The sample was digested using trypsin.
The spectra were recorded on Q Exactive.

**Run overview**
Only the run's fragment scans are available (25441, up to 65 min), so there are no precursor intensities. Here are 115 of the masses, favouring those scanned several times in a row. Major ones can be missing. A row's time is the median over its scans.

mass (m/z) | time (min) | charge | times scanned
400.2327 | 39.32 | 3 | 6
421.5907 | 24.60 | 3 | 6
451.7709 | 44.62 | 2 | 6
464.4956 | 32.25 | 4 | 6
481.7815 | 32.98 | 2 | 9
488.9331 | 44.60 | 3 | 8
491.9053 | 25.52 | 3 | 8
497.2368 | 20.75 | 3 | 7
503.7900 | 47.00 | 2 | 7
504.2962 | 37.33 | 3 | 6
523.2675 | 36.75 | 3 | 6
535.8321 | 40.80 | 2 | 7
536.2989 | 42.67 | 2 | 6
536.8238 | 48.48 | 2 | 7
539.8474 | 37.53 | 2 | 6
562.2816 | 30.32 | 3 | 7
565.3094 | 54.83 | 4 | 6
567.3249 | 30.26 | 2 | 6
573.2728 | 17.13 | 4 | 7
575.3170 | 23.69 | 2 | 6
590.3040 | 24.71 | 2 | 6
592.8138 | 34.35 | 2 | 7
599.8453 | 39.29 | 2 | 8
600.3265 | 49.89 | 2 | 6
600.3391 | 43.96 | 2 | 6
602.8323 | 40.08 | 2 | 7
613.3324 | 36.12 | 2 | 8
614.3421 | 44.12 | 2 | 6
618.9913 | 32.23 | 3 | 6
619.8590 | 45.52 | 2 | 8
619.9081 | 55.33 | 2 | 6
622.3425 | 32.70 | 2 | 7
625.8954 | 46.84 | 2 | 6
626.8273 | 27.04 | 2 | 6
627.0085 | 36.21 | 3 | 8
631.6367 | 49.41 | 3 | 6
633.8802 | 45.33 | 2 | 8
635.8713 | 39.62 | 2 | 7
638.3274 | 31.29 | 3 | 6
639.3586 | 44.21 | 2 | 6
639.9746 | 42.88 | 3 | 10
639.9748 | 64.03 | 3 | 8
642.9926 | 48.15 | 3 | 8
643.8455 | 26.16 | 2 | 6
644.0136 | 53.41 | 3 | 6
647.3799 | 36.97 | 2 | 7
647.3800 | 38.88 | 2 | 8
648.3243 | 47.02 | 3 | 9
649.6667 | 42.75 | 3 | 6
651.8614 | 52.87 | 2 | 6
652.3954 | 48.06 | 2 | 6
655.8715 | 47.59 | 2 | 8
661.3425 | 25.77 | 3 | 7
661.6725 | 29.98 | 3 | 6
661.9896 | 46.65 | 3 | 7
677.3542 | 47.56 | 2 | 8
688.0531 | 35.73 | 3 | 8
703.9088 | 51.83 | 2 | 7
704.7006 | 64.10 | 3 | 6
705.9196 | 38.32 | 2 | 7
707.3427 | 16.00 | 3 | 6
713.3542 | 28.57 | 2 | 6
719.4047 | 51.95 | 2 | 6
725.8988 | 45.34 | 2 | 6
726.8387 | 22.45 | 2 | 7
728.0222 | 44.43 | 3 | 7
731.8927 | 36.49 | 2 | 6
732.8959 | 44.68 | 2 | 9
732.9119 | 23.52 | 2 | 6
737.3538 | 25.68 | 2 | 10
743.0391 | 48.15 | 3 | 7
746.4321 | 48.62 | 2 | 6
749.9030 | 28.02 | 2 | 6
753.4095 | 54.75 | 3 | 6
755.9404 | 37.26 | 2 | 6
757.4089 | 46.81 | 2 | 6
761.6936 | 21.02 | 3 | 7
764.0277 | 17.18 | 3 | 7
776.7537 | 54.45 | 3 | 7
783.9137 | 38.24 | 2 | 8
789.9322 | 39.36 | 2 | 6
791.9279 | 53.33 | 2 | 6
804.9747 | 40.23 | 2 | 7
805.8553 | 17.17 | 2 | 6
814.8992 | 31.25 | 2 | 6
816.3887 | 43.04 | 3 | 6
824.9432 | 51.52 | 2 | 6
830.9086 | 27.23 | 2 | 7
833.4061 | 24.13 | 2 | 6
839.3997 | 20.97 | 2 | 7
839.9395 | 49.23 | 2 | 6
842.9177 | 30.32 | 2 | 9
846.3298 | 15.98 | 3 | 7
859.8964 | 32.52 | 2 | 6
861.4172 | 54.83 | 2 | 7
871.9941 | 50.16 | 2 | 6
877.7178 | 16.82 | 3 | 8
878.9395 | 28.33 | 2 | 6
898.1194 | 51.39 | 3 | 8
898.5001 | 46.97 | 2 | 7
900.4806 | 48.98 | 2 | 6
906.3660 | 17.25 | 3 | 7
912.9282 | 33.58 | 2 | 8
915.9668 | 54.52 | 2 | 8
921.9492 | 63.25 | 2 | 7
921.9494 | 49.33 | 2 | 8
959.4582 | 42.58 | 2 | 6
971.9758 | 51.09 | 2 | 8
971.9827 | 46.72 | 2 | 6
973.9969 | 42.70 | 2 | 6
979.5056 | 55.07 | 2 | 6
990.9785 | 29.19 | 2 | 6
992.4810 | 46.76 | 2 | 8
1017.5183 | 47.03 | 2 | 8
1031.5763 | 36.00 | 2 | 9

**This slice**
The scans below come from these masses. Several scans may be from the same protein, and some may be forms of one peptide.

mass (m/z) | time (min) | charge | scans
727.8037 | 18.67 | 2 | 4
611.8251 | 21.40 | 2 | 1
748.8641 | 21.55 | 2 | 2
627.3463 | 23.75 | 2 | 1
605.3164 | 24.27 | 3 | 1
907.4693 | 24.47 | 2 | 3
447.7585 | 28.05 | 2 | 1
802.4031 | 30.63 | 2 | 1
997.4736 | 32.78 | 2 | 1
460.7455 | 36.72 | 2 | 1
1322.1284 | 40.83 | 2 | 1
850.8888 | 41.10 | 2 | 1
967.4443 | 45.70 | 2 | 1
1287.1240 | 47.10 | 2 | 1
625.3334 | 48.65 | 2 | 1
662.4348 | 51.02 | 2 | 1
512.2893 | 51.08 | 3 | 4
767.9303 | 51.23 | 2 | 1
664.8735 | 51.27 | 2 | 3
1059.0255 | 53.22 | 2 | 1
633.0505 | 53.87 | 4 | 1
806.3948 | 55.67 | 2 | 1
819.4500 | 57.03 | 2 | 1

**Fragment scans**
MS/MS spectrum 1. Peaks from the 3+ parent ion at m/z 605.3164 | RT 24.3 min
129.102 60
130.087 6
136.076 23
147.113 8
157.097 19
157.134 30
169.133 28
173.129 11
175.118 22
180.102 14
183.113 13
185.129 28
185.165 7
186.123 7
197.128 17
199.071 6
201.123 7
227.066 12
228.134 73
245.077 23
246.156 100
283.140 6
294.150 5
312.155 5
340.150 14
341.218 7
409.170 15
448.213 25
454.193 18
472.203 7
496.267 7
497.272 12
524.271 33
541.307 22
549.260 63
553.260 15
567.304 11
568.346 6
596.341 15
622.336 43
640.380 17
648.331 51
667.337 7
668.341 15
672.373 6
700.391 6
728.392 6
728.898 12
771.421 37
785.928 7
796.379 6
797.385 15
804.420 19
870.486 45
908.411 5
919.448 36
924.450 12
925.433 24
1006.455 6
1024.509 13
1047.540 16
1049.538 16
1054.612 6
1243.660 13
Ion assignments:
- int GV-CO, 129.102
- int GV, 157.097
- int VP-CO, 169.133
- int VT-CO, 173.129
- y_1, 175.118
- int VT-H2O, 183.113
- int VP, 197.128
- int VT, 201.123
- b_2-H2O, 227.066
- int LN, 228.134
- b_2, 245.077
- y_2, 246.156
- b_3-H2O, 340.150
- y_4, 448.213
- b_4-H2O, 454.193
- b_4, 472.203
- int PVKDG, 497.272
- y_10²⁺, 524.271
- y_5, 549.260
- b_5-H2O, 553.260
- int PVKDGV, 596.341
- y_12²⁺, 622.336
- y_6, 648.331
- y_14²⁺, 728.898
- y_8, 804.420
- y_9, 919.448
- y_10, 1047.540
- y_12, 1243.660
Possible peptides:
1. EDLNVPVKDGVVTSDAR: 0.99

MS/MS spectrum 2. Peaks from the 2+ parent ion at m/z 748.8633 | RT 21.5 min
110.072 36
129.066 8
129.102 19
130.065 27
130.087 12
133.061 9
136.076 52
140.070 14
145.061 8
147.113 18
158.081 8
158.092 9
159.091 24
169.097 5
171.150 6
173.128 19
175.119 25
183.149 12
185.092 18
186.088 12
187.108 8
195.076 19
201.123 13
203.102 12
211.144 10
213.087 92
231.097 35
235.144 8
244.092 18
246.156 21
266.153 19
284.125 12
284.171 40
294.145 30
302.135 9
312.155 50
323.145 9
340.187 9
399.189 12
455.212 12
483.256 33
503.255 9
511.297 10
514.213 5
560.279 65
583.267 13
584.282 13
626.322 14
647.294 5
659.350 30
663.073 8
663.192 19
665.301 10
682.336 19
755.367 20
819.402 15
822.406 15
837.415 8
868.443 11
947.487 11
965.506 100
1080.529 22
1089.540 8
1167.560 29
Ion assignments:
- immonium H, 110.072
- y_1-H2O, 129.102
- y_1-NH3, 130.087
- y_1, 147.113
- int VS-H2O, 169.097
- int TV-CO, 173.128
- int PL-CO, 183.149
- int VS, 187.108
- int TV, 201.123
- a_2, 203.102
- int PL, 211.144
- b_2-H2O, 213.087
- b_2, 231.097
- int DQ, 244.092
- int VSD-H2O, 284.125
- y_2, 284.171
- int VSD, 302.135
- b_3-H2O, 312.155
- int PLE, 340.187
- b_4-H2O, 399.189
- int DPLE, 455.212
- y_8²⁺, 483.256
- y_4, 511.297
- b_5-H2O, 514.213
- int PLEDQ, 583.267
- y_10²⁺, 584.282
- y_5, 626.322
- int PLEDQV, 682.336
- y_6, 755.367
- y_7, 868.443
- y_8-H2O, 947.487
- y_8, 965.506
- y_9, 1080.529
- y_10, 1167.560
Possible peptides:
1. ETVSDPLEDQVHK: 0.99

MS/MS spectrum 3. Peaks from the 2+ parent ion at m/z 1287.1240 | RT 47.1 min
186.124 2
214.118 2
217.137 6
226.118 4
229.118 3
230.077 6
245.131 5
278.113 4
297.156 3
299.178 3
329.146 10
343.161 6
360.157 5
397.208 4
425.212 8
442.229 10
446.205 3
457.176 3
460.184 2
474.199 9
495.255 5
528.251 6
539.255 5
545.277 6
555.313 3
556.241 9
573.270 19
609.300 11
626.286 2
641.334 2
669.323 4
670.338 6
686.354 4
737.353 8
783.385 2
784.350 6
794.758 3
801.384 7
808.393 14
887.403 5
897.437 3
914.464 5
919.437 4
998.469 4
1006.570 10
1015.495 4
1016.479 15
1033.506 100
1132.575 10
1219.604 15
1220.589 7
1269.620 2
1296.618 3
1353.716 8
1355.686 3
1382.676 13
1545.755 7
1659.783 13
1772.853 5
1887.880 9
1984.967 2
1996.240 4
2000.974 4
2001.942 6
Ion assignments:
- int NV-CO, 186.124
- int NV, 214.118
- a_2, 217.137
- int PQ, 226.118
- int LD, 229.118
- int DN, 230.077
- b_2, 245.131
- int NY, 278.113
- int PQA, 297.156
- int DNV, 329.146
- int LDN, 343.161
- b_3, 360.157
- int PQAQ, 425.212
- int LDNV, 442.229
- a_4, 446.205
- b_4-NH3, 457.176
- b_4, 474.199
- y_4, 495.255
- int PQAQN, 539.255
- a_5, 545.277
- b_5-NH3, 556.241
- b_5, 573.270
- y_5, 609.300
- int PQAQNS, 626.286
- b_6-NH3, 669.323
- b_6, 686.354
- y_6, 737.353
- b_7-NH3, 784.350
- b_7, 801.384
- y_7, 808.393
- b_8-NH3, 897.437
- b_8, 914.464
- y_8-NH3, 919.437
- y_9-H2O, 1015.495
- y_9-NH3, 1016.479
- y_9, 1033.506
- y_10, 1132.575
- y_11, 1219.604
- y_12, 1382.676
- y_13, 1545.755
- y_14, 1659.783
- y_15, 1772.853
- y_16, 1887.880
- y_17, 2000.974
Possible peptides:
1. MLDNVIDINYYSVPQAQNSNFK: 0.99

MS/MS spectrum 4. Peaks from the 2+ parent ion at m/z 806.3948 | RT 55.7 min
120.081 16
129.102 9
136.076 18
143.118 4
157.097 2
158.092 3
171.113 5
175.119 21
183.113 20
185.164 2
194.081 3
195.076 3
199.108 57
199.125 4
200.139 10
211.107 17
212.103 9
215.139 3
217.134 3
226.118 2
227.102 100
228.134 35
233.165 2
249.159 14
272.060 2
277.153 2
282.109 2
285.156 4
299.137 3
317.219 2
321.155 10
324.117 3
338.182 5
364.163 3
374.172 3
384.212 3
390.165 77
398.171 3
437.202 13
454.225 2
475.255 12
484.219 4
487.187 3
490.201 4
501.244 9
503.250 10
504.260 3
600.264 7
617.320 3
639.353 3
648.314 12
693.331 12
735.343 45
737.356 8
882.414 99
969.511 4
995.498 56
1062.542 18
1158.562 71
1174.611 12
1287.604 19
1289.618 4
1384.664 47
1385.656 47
Ion assignments: nothing assigned
Possible peptides: none found

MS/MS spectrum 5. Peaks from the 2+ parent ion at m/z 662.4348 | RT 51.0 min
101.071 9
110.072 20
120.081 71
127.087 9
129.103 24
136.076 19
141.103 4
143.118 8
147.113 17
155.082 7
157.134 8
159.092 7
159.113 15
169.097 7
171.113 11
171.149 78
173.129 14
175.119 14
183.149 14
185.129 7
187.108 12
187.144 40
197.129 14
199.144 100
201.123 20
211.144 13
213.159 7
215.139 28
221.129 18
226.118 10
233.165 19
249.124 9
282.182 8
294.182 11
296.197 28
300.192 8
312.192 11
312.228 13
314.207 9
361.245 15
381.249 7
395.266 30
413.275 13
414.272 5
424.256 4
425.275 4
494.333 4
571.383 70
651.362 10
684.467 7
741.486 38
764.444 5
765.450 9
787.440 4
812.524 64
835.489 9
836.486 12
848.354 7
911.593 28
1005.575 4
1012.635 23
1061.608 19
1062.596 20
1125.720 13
Ion assignments:
- y_1-H2O, 129.103
- int VA-CO, 143.118
- y_1, 147.113
- int VA, 171.113
- a_2, 171.149
- int TV-CO, 173.129
- int LP-CO, 183.149
- int LT-CO, 187.144
- int LT-H2O, 197.129
- b_2, 199.144
- int TV, 201.123
- int LP, 211.144
- int VL, 213.159
- int LT, 215.139
- int PLT-H2O, 294.182
- int VLT-H2O, 296.197
- int PLT, 312.192
- b_3, 312.228
- int VLT, 314.207
- y_3, 361.245
- int GLPL, 381.249
- b_4-H2O, 395.266
- b_4, 413.275
- int LPLT, 425.275
- b_5-H2O, 494.333
- y_5, 571.383
- y_6, 684.467
- y_7, 741.486
- y_8, 812.524
- y_9, 911.593
- y_10, 1012.635
- y_11, 1125.720
Possible peptides:
1. VVLTVAGLPLTLK: 0.99

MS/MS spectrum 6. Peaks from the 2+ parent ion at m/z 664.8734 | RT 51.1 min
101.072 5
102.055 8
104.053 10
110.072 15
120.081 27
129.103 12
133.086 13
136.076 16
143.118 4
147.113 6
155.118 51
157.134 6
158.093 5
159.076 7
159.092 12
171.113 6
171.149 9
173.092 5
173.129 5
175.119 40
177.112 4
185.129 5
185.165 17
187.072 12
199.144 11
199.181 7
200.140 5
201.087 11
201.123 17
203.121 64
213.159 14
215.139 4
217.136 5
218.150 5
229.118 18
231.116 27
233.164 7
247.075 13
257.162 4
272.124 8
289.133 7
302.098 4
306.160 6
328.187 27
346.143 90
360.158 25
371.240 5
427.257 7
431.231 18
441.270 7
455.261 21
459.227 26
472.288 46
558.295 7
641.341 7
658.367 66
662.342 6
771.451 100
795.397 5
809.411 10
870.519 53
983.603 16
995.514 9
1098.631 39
Ion assignments:
- immonium M, 104.053
- y_1-NH3, 158.093
- immonium W, 159.092
- int TV-CO, 173.129
- y_1, 175.119
- int LV-CO, 185.165
- int TV, 201.123
- a_2, 203.121
- int LV, 213.159
- int DL, 229.118
- b_2, 231.116
- int MD, 247.075
- y_2-NH3, 257.162
- int DLV, 328.187
- b_3, 346.143
- int MDL, 360.158
- a_4, 431.231
- int DLVI, 441.270
- y_4-NH3, 455.261
- b_4, 459.227
- y_4, 472.288
- b_5, 558.295
- y_5-NH3, 641.341
- y_5, 658.367
- y_6, 771.451
- y_7, 870.519
- y_8, 983.603
- y_9, 1098.631
Possible peptides:
1. VMDLVIWPTVR: 0.99

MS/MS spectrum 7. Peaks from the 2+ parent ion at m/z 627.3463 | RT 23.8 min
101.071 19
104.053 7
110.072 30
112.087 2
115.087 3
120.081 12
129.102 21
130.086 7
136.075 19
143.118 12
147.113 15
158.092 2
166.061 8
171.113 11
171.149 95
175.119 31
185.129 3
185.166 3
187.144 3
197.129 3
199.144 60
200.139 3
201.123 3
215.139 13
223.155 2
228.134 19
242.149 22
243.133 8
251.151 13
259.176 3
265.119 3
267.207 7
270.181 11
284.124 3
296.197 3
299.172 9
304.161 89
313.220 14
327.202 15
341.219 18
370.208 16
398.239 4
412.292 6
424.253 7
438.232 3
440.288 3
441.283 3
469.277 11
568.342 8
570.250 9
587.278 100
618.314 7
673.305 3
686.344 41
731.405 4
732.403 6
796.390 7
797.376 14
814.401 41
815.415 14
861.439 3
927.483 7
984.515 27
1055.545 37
Ion assignments:
- immonium Q, 101.071
- immonium R-NH3, 112.087
- int VA-CO, 143.118
- y_1-NH3, 158.092
- int VA, 171.113
- a_2, 171.149
- y_1, 175.119
- int VP, 197.129
- b_2, 199.144
- int QV-CO, 200.139
- int QV, 228.134
- int LQ, 242.149
- b_3, 270.181
- int PAD, 284.124
- int GLQ, 299.172
- y_2, 304.161
- b_4, 327.202
- int LQV, 341.219
- int AGLQ, 370.208
- int GLQV, 398.239
- a_5, 412.292
- b_5, 440.288
- b_6, 568.342
- y_5-NH3, 570.250
- y_5, 587.278
- y_6, 686.344
- y_7-H2O, 796.390
- y_7-NH3, 797.376
- y_7, 814.401
- y_8, 927.483
- y_9, 984.515
- y_10, 1055.545
Possible peptides:
1. VVAGLQVPADER: 0.99

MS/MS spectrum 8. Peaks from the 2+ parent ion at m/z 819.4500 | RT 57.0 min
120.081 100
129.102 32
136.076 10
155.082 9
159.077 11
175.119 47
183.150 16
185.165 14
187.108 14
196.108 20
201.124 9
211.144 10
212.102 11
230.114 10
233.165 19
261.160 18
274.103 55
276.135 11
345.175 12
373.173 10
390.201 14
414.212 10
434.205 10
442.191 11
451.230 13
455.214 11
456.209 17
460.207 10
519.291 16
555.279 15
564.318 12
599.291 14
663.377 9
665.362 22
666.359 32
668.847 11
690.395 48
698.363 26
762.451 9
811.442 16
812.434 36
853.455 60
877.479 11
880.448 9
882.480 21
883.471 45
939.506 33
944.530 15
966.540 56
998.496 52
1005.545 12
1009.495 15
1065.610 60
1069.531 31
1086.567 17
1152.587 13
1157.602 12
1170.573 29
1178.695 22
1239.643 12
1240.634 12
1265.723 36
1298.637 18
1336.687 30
Ion assignments:
- immonium F, 120.081
- immonium Y, 136.076
- b_2, 159.077
- y_1, 175.119
- b_3, 274.103
- a_4, 345.175
- b_4, 373.173
- b_5-H2O, 442.191
- b_5, 460.207
- b_6-H2O, 555.279
- y_6, 690.395
- y_7, 853.455
- y_8, 966.540
- y_9, 1065.610
- y_10, 1178.695
- y_11, 1265.723
Possible peptides:
1. SADVSIVLYPLSAFR: 0.99

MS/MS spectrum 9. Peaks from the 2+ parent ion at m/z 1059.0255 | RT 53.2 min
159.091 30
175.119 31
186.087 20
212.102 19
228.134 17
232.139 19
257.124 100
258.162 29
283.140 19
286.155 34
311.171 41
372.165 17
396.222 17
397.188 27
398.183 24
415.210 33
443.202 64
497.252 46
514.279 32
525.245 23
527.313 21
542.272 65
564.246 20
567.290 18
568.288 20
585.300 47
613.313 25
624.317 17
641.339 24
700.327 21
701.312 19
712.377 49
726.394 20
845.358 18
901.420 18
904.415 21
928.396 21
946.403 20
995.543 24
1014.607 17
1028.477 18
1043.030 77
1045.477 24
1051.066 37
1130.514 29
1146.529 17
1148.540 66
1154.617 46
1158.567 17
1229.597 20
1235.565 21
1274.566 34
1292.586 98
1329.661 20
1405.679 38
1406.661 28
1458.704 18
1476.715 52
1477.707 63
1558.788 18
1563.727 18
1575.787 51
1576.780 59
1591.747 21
Ion assignments:
- immonium W, 159.091
- int GQ, 186.087
- b_3, 257.124
- int WV-CO, 258.162
- int WV, 286.155
- int GQW, 372.165
- a_4, 415.210
- b_4, 443.202
- a_5, 514.279
- b_5-NH3, 525.245
- b_5, 542.272
- int PFGFD, 564.246
- y_5-H2O, 567.290
- y_5, 585.300
- b_6-NH3, 624.317
- b_6, 641.339
- y_6, 700.327
- b_7, 712.377
- y_8, 904.415
- y_10-H2O, 1130.514
- y_10, 1148.540
- y_11, 1235.565
- y_12-H2O, 1274.566
- y_12, 1292.586
- y_13, 1405.679
- y_14-H2O, 1458.704
- y_14, 1476.715
- y_14 isotope, 1477.707
- y_15, 1575.787
- y_15 isotope, 1576.780
Possible peptides:
1. AGQWVVAIGSPFGFDHTVTQ: 0.99

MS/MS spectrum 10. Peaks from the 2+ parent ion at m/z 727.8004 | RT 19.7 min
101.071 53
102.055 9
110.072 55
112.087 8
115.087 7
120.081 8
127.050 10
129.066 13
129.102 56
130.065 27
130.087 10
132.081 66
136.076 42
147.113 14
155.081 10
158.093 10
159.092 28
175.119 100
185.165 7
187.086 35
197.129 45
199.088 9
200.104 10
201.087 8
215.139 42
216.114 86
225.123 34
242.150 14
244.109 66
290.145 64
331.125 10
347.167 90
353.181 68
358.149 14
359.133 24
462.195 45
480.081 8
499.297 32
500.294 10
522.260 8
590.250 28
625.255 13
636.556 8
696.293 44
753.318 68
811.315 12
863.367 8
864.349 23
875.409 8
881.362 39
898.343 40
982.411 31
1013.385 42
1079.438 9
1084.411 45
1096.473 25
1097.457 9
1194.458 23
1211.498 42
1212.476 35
Ion assignments:
- immonium Q, 101.071
- immonium R-NH3, 112.087
- immonium Y, 136.076
- y_1-NH3, 158.093
- immonium W, 159.092
- y_1, 175.119
- a_2, 216.114
- b_2, 244.109
- y_2, 290.145
- int DNT, 331.125
- y_3, 347.167
- b_3, 359.133
- y_4, 462.195
- y_5, 590.250
- y_6, 753.318
- y_7-H2O, 863.367
- y_7-NH3, 864.349
- y_7, 881.362
- y_8, 982.411
- y_9-NH3, 1079.438
- y_9, 1096.473
- y_10-NH3, 1194.458
- y_10, 1211.498
Possible peptides:
1. GWDNTQYQDGDR: 0.99

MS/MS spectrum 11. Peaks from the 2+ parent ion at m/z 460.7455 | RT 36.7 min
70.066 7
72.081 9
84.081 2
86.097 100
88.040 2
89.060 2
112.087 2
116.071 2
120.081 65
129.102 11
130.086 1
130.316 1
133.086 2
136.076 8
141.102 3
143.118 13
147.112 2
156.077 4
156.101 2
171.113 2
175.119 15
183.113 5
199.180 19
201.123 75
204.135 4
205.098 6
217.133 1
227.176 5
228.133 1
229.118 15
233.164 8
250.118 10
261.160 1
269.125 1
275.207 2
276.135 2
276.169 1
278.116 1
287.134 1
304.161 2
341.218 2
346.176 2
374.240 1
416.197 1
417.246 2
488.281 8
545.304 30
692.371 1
Ion assignments:
- immonium L/I, 86.097
- a_1, 88.040
- immonium R-NH3, 112.087
- immonium F, 120.081
- y_1, 175.119
- a_2, 201.123
- int FG, 205.098
- b_2, 229.118
- int LF-CO, 233.164
- int LF, 261.160
- int FGA, 276.135
- y_2-NH3, 287.134
- y_2, 304.161
- y_3, 417.246
- y_4, 488.281
- y_5, 545.304
- y_6, 692.371
Possible peptides:
1. DLFGAIER: 0.99

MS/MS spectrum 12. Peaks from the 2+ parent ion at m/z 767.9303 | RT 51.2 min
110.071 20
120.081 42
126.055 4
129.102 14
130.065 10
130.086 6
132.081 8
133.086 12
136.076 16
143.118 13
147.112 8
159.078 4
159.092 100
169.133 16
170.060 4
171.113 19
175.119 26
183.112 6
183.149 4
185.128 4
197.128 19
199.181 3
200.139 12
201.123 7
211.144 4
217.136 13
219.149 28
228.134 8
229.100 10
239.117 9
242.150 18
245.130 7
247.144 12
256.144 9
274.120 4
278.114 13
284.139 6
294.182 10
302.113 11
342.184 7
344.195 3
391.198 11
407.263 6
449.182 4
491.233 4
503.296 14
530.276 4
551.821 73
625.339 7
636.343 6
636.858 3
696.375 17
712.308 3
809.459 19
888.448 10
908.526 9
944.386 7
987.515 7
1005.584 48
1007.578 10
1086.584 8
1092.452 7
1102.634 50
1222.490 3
Ion assignments:
- immonium H, 110.071
- immonium F, 120.081
- immonium W, 159.092
- int PV-CO, 169.133
- y_1, 175.119
- int IA, 185.128
- int PV, 197.128
- a_2, 219.149
- b_2, 247.144
- int WP-CO, 256.144
- int WP, 284.139
- int PPV, 294.182
- int PPVI, 407.263
- y_9²⁺, 503.296
- b_4, 530.276
- y_10²⁺, 551.821
- y_5, 625.339
- y_11-NH3²⁺, 636.343
- y_6, 696.375
- y_7, 809.459
- y_8, 908.526
- y_9, 1005.584
- y_10, 1102.634
Possible peptides:
1. FVWPPVIAALHER: 0.99

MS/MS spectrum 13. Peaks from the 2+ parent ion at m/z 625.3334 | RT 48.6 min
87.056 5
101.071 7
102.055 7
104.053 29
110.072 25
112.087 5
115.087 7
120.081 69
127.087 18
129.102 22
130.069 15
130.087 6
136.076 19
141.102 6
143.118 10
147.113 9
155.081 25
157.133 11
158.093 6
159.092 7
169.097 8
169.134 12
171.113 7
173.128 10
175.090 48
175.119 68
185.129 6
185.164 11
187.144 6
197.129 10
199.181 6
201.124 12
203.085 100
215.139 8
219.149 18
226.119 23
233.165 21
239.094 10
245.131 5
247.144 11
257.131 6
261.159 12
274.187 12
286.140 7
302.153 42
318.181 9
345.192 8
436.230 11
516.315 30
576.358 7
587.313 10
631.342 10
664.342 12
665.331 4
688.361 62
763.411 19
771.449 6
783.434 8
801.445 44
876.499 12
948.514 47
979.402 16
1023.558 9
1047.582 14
Ion assignments:
- immonium M, 104.053
- immonium R-NH3, 112.087
- immonium F, 120.081
- int AV-CO, 143.118
- y_1-NH3, 158.093
- int AV, 171.113
- a_2, 175.090
- y_1, 175.119
- b_2, 203.085
- int VF-CO, 219.149
- int FL-CO, 233.165
- int VF, 247.144
- int FL, 261.159
- int LGD, 286.140
- b_3, 302.153
- int AVF, 318.181
- y_4, 516.315
- y_5, 631.342
- y_6, 688.361
- y_7-H2O, 783.434
- y_7, 801.445
- y_8, 948.514
- y_9, 1047.582
Possible peptides:
1. MAVFLGDIIDR: 0.99
Probably co-isolated: GPAFLVLDNFR [z=2] - b_2 155.081, b_3 226.119, y_3 436.230, y_5 664.342, y_6 763.411, y_8 1023.558

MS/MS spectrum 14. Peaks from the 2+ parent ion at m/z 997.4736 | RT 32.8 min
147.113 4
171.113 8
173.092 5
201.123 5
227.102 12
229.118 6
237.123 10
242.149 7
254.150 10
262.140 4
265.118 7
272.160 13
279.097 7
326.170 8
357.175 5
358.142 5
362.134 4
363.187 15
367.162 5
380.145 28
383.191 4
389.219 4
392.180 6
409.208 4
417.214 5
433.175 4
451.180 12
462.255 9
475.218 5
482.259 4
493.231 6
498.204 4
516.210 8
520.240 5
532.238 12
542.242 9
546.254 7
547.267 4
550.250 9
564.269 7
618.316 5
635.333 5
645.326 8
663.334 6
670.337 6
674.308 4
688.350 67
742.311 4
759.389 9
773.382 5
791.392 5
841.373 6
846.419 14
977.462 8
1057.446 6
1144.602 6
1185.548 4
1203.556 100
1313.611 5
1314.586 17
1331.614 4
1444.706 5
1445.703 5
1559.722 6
Ion assignments:
- y_1, 147.113
- b_2, 171.113
- int AT, 173.092
- int VT, 201.123
- int PE, 227.102
- int DL, 229.118
- int TY-CO, 237.123
- int LQ, 242.149
- b_3-H2O, 254.150
- y_2, 262.140
- int TY, 265.118
- b_3, 272.160
- int YD, 279.097
- int PEV, 326.170
- int DLQ, 357.175
- int PEM, 358.142
- int TYD-H2O, 362.134
- y_3, 363.187
- int TYD, 380.145
- int YDL, 392.180
- b_4-H2O, 417.214
- int ATYD, 451.180
- y_4, 462.255
- int TYDL, 493.231
- int PEMSA, 516.210
- int YDLQ, 520.240
- b_5-H2O, 532.238
- int PEVTD, 542.242
- b_5, 550.250
- b_6-H2O, 645.326
- b_6, 663.334
- y_6-H2O, 670.337
- y_6, 688.350
- y_7, 759.389
- b_7-H2O, 773.382
- b_7, 791.392
- y_8, 846.419
- y_9, 977.462
- y_11-H2O, 1185.548
- y_11, 1203.556
- y_12-H2O, 1313.611
- y_12-NH3, 1314.586
- y_12, 1331.614
- y_13, 1444.706
- y_13 isotope, 1445.703
- y_14, 1559.722
Possible peptides:
1. VATYDLQPEMSAPEVTDK: 0.99

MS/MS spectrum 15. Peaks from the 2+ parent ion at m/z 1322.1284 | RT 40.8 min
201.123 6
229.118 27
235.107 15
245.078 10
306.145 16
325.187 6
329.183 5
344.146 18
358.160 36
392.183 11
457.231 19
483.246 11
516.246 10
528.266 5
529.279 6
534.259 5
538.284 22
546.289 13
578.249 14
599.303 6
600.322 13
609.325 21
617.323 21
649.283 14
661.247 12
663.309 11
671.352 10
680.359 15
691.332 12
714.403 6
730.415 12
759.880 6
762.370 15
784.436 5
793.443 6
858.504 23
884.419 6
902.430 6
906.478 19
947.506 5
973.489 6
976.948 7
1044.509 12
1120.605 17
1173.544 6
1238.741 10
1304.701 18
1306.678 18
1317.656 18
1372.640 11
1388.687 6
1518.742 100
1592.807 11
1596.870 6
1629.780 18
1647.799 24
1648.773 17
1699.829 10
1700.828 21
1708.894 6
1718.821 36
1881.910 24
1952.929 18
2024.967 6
Ion assignments:
- a_2, 201.123
- b_2, 229.118
- int YA, 235.107
- int DE, 245.078
- int YAA, 306.145
- y_3-NH3, 329.183
- int DEV, 344.146
- b_3, 358.160
- int EVY, 392.183
- b_4, 457.231
- y_5, 546.289
- y_6-H2O, 599.303
- y_6, 617.323
- int PDADFD, 661.247
- b_6, 691.332
- y_7, 730.415
- y_14²⁺, 759.880
- b_7, 762.370
- y_8, 858.504
- y_18²⁺, 976.948
- y_10, 1120.605
- y_12, 1306.678
- y_14, 1518.742
- y_15-H2O, 1629.780
- y_15, 1647.799
- y_16-H2O, 1700.828
- y_16, 1718.821
- y_17, 1881.910
- y_18, 1952.929
Possible peptides:
1. LDEVYAAYAEPDADFDKLAAEQAK: 0.99

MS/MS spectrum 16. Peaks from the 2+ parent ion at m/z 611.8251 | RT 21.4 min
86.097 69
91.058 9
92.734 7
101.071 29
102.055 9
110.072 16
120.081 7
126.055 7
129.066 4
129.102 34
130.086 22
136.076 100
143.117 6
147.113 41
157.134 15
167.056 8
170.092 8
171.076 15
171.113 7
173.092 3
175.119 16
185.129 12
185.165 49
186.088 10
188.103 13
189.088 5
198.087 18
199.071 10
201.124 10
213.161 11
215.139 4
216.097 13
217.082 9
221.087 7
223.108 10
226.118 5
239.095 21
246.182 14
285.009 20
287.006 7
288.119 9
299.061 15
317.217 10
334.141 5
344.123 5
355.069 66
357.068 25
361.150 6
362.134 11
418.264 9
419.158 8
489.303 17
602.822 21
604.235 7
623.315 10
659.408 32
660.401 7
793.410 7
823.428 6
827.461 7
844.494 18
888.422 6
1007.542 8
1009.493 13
Ion assignments:
- immonium L/I, 86.097
- a_1, 101.071
- y_1-H2O, 129.102
- y_1-NH3, 130.086
- immonium Y, 136.076
- int GI-CO, 143.117
- y_1, 147.113
- int IA-CO, 157.134
- int GI, 171.113
- int AT, 173.092
- int IA, 185.129
- int GQ, 186.088
- a_2, 188.103
- b_2-H2O, 198.087
- b_2-NH3, 199.071
- b_2, 216.097
- y_2, 246.182
- y_3, 317.217
- b_3-H2O, 361.150
- b_3-NH3, 362.134
- y_4, 418.264
- b_4-NH3, 419.158
- y_5, 489.303
- prec-H2O²⁺, 602.822
- b_6-NH3, 604.235
- y_7, 659.408
- y_9-NH3, 827.461
- y_9, 844.494
- b_9-H2O, 888.422
- y_10, 1007.542
Possible peptides:
1. QSYGQGIATAVK: 0.99

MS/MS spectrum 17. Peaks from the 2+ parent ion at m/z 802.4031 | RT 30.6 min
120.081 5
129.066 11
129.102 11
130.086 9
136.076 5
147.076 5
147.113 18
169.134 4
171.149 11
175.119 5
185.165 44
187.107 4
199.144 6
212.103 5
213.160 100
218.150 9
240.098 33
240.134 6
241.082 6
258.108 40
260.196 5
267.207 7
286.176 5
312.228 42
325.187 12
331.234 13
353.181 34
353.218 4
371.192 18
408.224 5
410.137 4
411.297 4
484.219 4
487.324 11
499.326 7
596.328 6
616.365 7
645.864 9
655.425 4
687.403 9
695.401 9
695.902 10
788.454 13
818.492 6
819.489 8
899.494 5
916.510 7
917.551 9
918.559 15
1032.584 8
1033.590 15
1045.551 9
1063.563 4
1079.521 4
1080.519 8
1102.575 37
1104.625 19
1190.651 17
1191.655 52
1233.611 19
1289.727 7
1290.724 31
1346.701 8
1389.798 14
Ion assignments:
- y_1-H2O, 129.102
- y_1-NH3, 130.086
- y_1, 147.113
- y_2, 218.150
- b_2-H2O, 240.098
- b_2-NH3, 241.082
- b_2, 258.108
- y_3, 331.234
- b_3-H2O, 353.181
- b_3, 371.192
- b_4-H2O, 484.219
- y_5, 487.324
- y_6, 616.365
- y_7, 687.403
- y_8, 788.454
- y_9, 916.510
- y_10, 1045.551
- y_11, 1102.575
- y_12, 1233.611
- y_13, 1346.701
Possible peptides:
1. EQLMGEQTAEGVLAK: 0.99
Probably co-isolated: VLVVSADVYRPAAIK [z=2] - b_2 213.160, y_2 260.196, b_3 312.228, b_4 411.297, y_5 499.326, y_6 655.425, y_7 818.492, y_8 917.551, y_9 1032.584, y_11 1190.651, y_12 1289.727

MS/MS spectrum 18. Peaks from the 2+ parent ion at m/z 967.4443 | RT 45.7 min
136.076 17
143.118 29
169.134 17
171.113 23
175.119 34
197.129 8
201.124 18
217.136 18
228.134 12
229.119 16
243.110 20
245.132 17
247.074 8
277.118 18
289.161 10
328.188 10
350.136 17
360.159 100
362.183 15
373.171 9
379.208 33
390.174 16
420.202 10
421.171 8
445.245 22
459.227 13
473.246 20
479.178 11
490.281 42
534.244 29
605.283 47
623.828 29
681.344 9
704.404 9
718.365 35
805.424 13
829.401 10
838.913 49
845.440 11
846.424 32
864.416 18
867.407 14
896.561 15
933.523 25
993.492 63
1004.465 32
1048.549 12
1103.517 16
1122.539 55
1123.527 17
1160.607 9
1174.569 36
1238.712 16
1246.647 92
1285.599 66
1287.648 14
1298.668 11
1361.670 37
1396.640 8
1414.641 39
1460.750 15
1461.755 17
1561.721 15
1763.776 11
Ion assignments:
- immonium Y, 136.076
- a_2, 143.118
- b_2, 171.113
- y_1, 175.119
- y_2, 289.161
- int SDF, 350.136
- b_4, 373.171
- y_3, 420.202
- int SDFE, 479.178
- y_4, 534.244
- y_5, 605.283
- y_6, 718.365
- y_7-NH3, 829.401
- y_7, 846.424
- y_8, 993.492
- y_9, 1122.539
- y_10, 1285.599
- y_11-H2O, 1396.640
- y_11, 1414.641
- y_12, 1561.721
- y_14, 1763.776
Possible peptides:
1. AVSDFEYEFQLANMNR: 0.99
Probably co-isolated: LMDIVDPTDKTVDALMR [z=2] - b_2 245.132, b_3 360.159, b_4 473.246, y_4 490.281, y_7 805.424, y_8 933.523, y_9 1048.549, y_11 1246.647, y_12 1361.670, y_13 1460.750

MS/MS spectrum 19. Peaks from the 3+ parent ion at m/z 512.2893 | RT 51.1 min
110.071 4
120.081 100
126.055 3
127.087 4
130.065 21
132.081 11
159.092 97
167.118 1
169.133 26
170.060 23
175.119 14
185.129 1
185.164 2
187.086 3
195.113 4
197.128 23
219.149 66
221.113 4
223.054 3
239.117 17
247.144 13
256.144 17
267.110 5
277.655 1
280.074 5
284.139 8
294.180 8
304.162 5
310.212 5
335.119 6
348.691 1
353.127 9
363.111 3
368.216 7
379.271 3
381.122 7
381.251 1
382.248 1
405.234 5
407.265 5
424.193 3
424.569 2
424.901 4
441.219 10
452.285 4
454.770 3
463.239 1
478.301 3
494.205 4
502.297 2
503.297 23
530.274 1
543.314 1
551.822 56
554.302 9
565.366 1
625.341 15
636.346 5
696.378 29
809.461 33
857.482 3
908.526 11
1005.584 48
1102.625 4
Same neutral mass as scan 12, in a different charge state and at about the same time. Shared peaks include that scan's y_5, y_6, y_7, y_8, y_9, y_9²⁺, y_10 and y_10²⁺.
Ion assignments:
- immonium H, 110.071
- immonium F, 120.081
- immonium W, 159.092
- int PP-CO, 167.118
- int PV-CO, 169.133
- y_1, 175.119
- int IA, 185.129
- int PP, 195.113
- int PV, 197.128
- a_2, 219.149
- y_3²⁺, 221.113
- b_2, 247.144
- int WP-CO, 256.144
- int HE, 267.110
- y_4²⁺, 277.655
- int WP, 284.139
- int PPV, 294.180
- y_2, 304.162
- int PVI, 310.212
- y_6²⁺, 348.691
- y_10³⁺, 368.216
- int PVIA, 381.251
- y_7²⁺, 405.234
- int PPVI, 407.265
- y_3-NH3, 424.193
- y_3, 441.219
- int PVIAA, 452.285
- y_8²⁺, 454.770
- int PPVIA, 478.301
- y_9²⁺, 503.297
- b_4, 530.274
- y_10-NH3²⁺, 543.314
- y_10²⁺, 551.822
- y_4, 554.302
- int PVIAAL, 565.366
- y_5, 625.341
- y_11-NH3²⁺, 636.346
- y_6, 696.378
- y_7, 809.461
- y_8, 908.526
- y_9, 1005.584
- y_10, 1102.625
Possible peptides:
1. FVWPPVIAALHER: 0.99

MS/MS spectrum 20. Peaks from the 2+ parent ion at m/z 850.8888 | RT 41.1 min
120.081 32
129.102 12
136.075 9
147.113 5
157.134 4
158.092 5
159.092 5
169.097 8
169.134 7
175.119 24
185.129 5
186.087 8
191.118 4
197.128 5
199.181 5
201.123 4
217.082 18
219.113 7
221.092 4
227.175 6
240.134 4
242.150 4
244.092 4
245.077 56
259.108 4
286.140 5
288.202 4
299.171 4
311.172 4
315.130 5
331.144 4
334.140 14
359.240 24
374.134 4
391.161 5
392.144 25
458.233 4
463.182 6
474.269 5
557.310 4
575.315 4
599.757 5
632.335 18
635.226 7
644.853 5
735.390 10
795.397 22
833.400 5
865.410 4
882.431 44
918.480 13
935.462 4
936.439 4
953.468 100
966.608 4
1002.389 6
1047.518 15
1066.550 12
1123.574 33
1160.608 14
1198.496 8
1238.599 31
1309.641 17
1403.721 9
Ion assignments:
- immonium F, 120.081
- immonium Y, 136.075
- int IA-CO, 157.134
- y_1-NH3, 158.092
- y_1, 175.119
- int IA, 185.129
- int FA-CO, 191.118
- a_2, 217.082
- int FA, 219.113
- int YG, 221.092
- int GIA, 242.150
- int ADG, 244.092
- b_2, 245.077
- int DGI, 286.140
- y_2, 288.202
- int FAD, 334.140
- y_3, 359.240
- b_3-H2O, 374.134
- int FADG, 391.161
- b_3, 392.144
- b_4, 463.182
- y_4, 474.269
- y_5, 575.315
- y_6, 632.335
- b_6, 635.226
- y_7, 795.397
- y_8-NH3, 865.410
- y_8, 882.431
- y_9-H2O, 935.462
- y_9-NH3, 936.439
- y_9, 953.468
- y_10, 1066.550
- y_11, 1123.574
- y_12, 1238.599
- y_13, 1309.641
Possible peptides:
1. DEFADGIASYGTDALR: 0.99

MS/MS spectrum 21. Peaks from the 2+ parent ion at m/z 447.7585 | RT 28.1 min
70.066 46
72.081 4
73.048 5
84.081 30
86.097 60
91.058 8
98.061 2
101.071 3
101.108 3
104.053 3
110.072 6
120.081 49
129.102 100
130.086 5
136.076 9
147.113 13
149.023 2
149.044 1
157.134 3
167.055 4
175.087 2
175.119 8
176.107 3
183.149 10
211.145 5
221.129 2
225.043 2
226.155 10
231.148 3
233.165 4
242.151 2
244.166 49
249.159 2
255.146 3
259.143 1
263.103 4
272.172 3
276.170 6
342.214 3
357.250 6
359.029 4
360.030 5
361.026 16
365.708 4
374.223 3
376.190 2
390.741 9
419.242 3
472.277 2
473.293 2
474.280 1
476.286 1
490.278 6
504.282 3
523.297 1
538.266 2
Ion assignments:
- immonium P, 70.066
- immonium K-NH3, 84.081
- immonium L/I, 86.097
- immonium K, 101.108
- immonium F, 120.081
- y_1-H2O, 129.102
- y_1-NH3, 130.086
- y_1, 147.113
- int IP-CO, 183.149
- int IP, 211.145
- y_2-H2O, 226.155
- y_2, 244.166
- b_2-NH3, 259.143
- int FD, 263.103
- b_2, 276.170
- y_3, 357.250
- y_6-NH3²⁺, 365.708
- y_6²⁺, 374.223
- int FDI, 376.190
- y_4, 472.277
- int KFDI, 504.282
- b_4, 538.266
Possible peptides:
1. FKFDIPK: 0.99

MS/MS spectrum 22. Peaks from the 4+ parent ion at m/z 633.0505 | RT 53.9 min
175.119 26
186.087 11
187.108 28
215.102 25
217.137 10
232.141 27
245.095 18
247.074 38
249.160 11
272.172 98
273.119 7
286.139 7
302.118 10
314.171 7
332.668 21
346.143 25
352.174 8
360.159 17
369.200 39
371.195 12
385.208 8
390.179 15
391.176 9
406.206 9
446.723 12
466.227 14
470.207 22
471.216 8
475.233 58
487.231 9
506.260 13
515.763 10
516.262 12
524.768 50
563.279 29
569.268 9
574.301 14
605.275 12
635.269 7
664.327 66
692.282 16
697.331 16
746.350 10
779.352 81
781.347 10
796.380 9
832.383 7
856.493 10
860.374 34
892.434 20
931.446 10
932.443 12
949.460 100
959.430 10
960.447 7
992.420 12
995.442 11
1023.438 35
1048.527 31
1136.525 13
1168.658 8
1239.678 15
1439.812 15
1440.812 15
Ion assignments:
- y_1, 175.119
- int DV-CO, 187.108
- int DV, 215.102
- y_2, 232.141
- int PM[+15.9949], 245.095
- int MD, 247.074
- int GID, 286.139
- int PM[+15.9949]G, 302.118
- int DVV, 314.171
- y_6²⁺, 332.668
- int MDV, 346.143
- y_3-NH3, 352.174
- int LMD, 360.159
- y_3, 369.200
- int VGID, 385.208
- y_7²⁺, 390.179
- b_3, 391.176
- y_8²⁺, 446.723
- y_9-H2O²⁺, 466.227
- int PM[+15.9949]GPA, 470.207
- y_9²⁺, 475.233
- y_4, 506.260
- y_10-H2O²⁺, 515.763
- y_10-H2O²⁺ isotope, 516.262
- y_10²⁺, 524.768
- y_5, 563.279
- y_11²⁺, 574.301
- b_5, 635.269
- y_6, 664.327
- b_6, 692.282
- y_13²⁺, 697.331
- y_7, 779.352
- b_8-CH4SO, 796.380
- a_8, 832.383
- b_8, 860.374
- y_8, 892.434
- y_9-H2O, 931.446
- y_9-H2O isotope, 932.443
- y_9, 949.460
- a_9, 995.442
- b_9, 1023.438
- y_10, 1048.527
- b_10, 1136.525
Possible peptides:
1. FGWPM[+15.9949]GPAYLMDVVGIDTGHHGR: 0.99

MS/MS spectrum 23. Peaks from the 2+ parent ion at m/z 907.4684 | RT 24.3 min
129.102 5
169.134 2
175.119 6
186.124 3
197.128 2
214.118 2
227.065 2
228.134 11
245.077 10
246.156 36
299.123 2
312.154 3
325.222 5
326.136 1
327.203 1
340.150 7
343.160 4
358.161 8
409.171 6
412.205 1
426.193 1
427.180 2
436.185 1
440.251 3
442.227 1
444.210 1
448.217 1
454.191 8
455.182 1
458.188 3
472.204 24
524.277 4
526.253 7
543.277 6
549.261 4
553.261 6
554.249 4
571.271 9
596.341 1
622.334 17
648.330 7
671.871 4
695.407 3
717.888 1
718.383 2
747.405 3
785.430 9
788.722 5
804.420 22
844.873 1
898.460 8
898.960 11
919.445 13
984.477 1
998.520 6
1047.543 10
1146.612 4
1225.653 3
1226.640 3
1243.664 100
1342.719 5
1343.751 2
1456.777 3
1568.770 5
Same neutral mass as scan 1, in a different charge state and at about the same time. Recurring here: that scan's y_5, y_6, y_8, y_9, y_10, y_10²⁺, y_12 and y_12²⁺.
Ion assignments:
- int VP-CO, 169.134
- y_1, 175.119
- int NV-CO, 186.124
- int VP, 197.128
- int NV, 214.118
- b_2-H2O, 227.065
- int LN, 228.134
- b_2, 245.077
- y_2, 246.156
- int PVK, 325.222
- int LNV, 327.203
- b_3-H2O, 340.150
- int DLN, 343.160
- b_3, 358.161
- int PVKD, 440.251
- int DLNV, 442.227
- a_4, 444.210
- y_4, 448.217
- b_4-H2O, 454.191
- b_4-NH3, 455.182
- b_4, 472.204
- y_10²⁺, 524.277
- a_5, 543.277
- y_5, 549.261
- b_5-H2O, 553.261
- b_5-NH3, 554.249
- b_5, 571.271
- int PVKDGV, 596.341
- y_12²⁺, 622.334
- y_6, 648.330
- y_13²⁺, 671.871
- b_14-H2O²⁺, 718.383
- y_7, 747.405
- y_15²⁺, 785.430
- y_8, 804.420
- prec-H2O²⁺, 898.460
- prec-NH3²⁺, 898.960
- y_9, 919.445
- y_10, 1047.543
- y_11, 1146.612
- y_12-H2O, 1225.653
- y_12-NH3, 1226.640
- y_12, 1243.664
- y_13, 1342.719
- y_14, 1456.777
- b_15, 1568.770
Possible peptides:
1. EDLNVPVKDGVVTSDAR: 0.99

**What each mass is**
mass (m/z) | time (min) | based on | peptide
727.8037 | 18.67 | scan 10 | GWDNTQYQDGDR
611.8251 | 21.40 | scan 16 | QSYGQGIATAVK
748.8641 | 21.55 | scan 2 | ETVSDPLEDQVHK
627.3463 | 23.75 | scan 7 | VVAGLQVPADER
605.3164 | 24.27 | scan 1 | EDLNVPVKDGVVTSDAR
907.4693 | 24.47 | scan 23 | EDLNVPVKDGVVTSDAR
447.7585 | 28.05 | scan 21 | FKFDIPK
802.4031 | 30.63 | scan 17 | EQLMGEQTAEGVLAK
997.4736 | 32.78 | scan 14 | VATYDLQPEMSAPEVTDK
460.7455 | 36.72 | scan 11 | DLFGAIER
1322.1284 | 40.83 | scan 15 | LDEVYAAYAEPDADFDKLAAEQAK
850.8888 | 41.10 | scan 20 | DEFADGIASYGTDALR
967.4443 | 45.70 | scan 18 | AVSDFEYEFQLANMNR
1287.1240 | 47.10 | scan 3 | MLDNVIDINYYSVPQAQNSNFK
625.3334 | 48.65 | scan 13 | MAVFLGDIIDR
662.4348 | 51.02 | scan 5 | VVLTVAGLPLTLK
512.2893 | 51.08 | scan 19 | FVWPPVIAALHER
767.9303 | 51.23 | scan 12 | FVWPPVIAALHER
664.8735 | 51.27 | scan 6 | VMDLVIWPTVR
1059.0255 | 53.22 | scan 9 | AGQWVVAIGSPFGFDHTVTQ
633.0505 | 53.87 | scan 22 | FGWPM[+15.9949]GPAYLMDVVGIDTGHHGR
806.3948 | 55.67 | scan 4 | unassigned
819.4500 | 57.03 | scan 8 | SADVSIVLYPLSAFR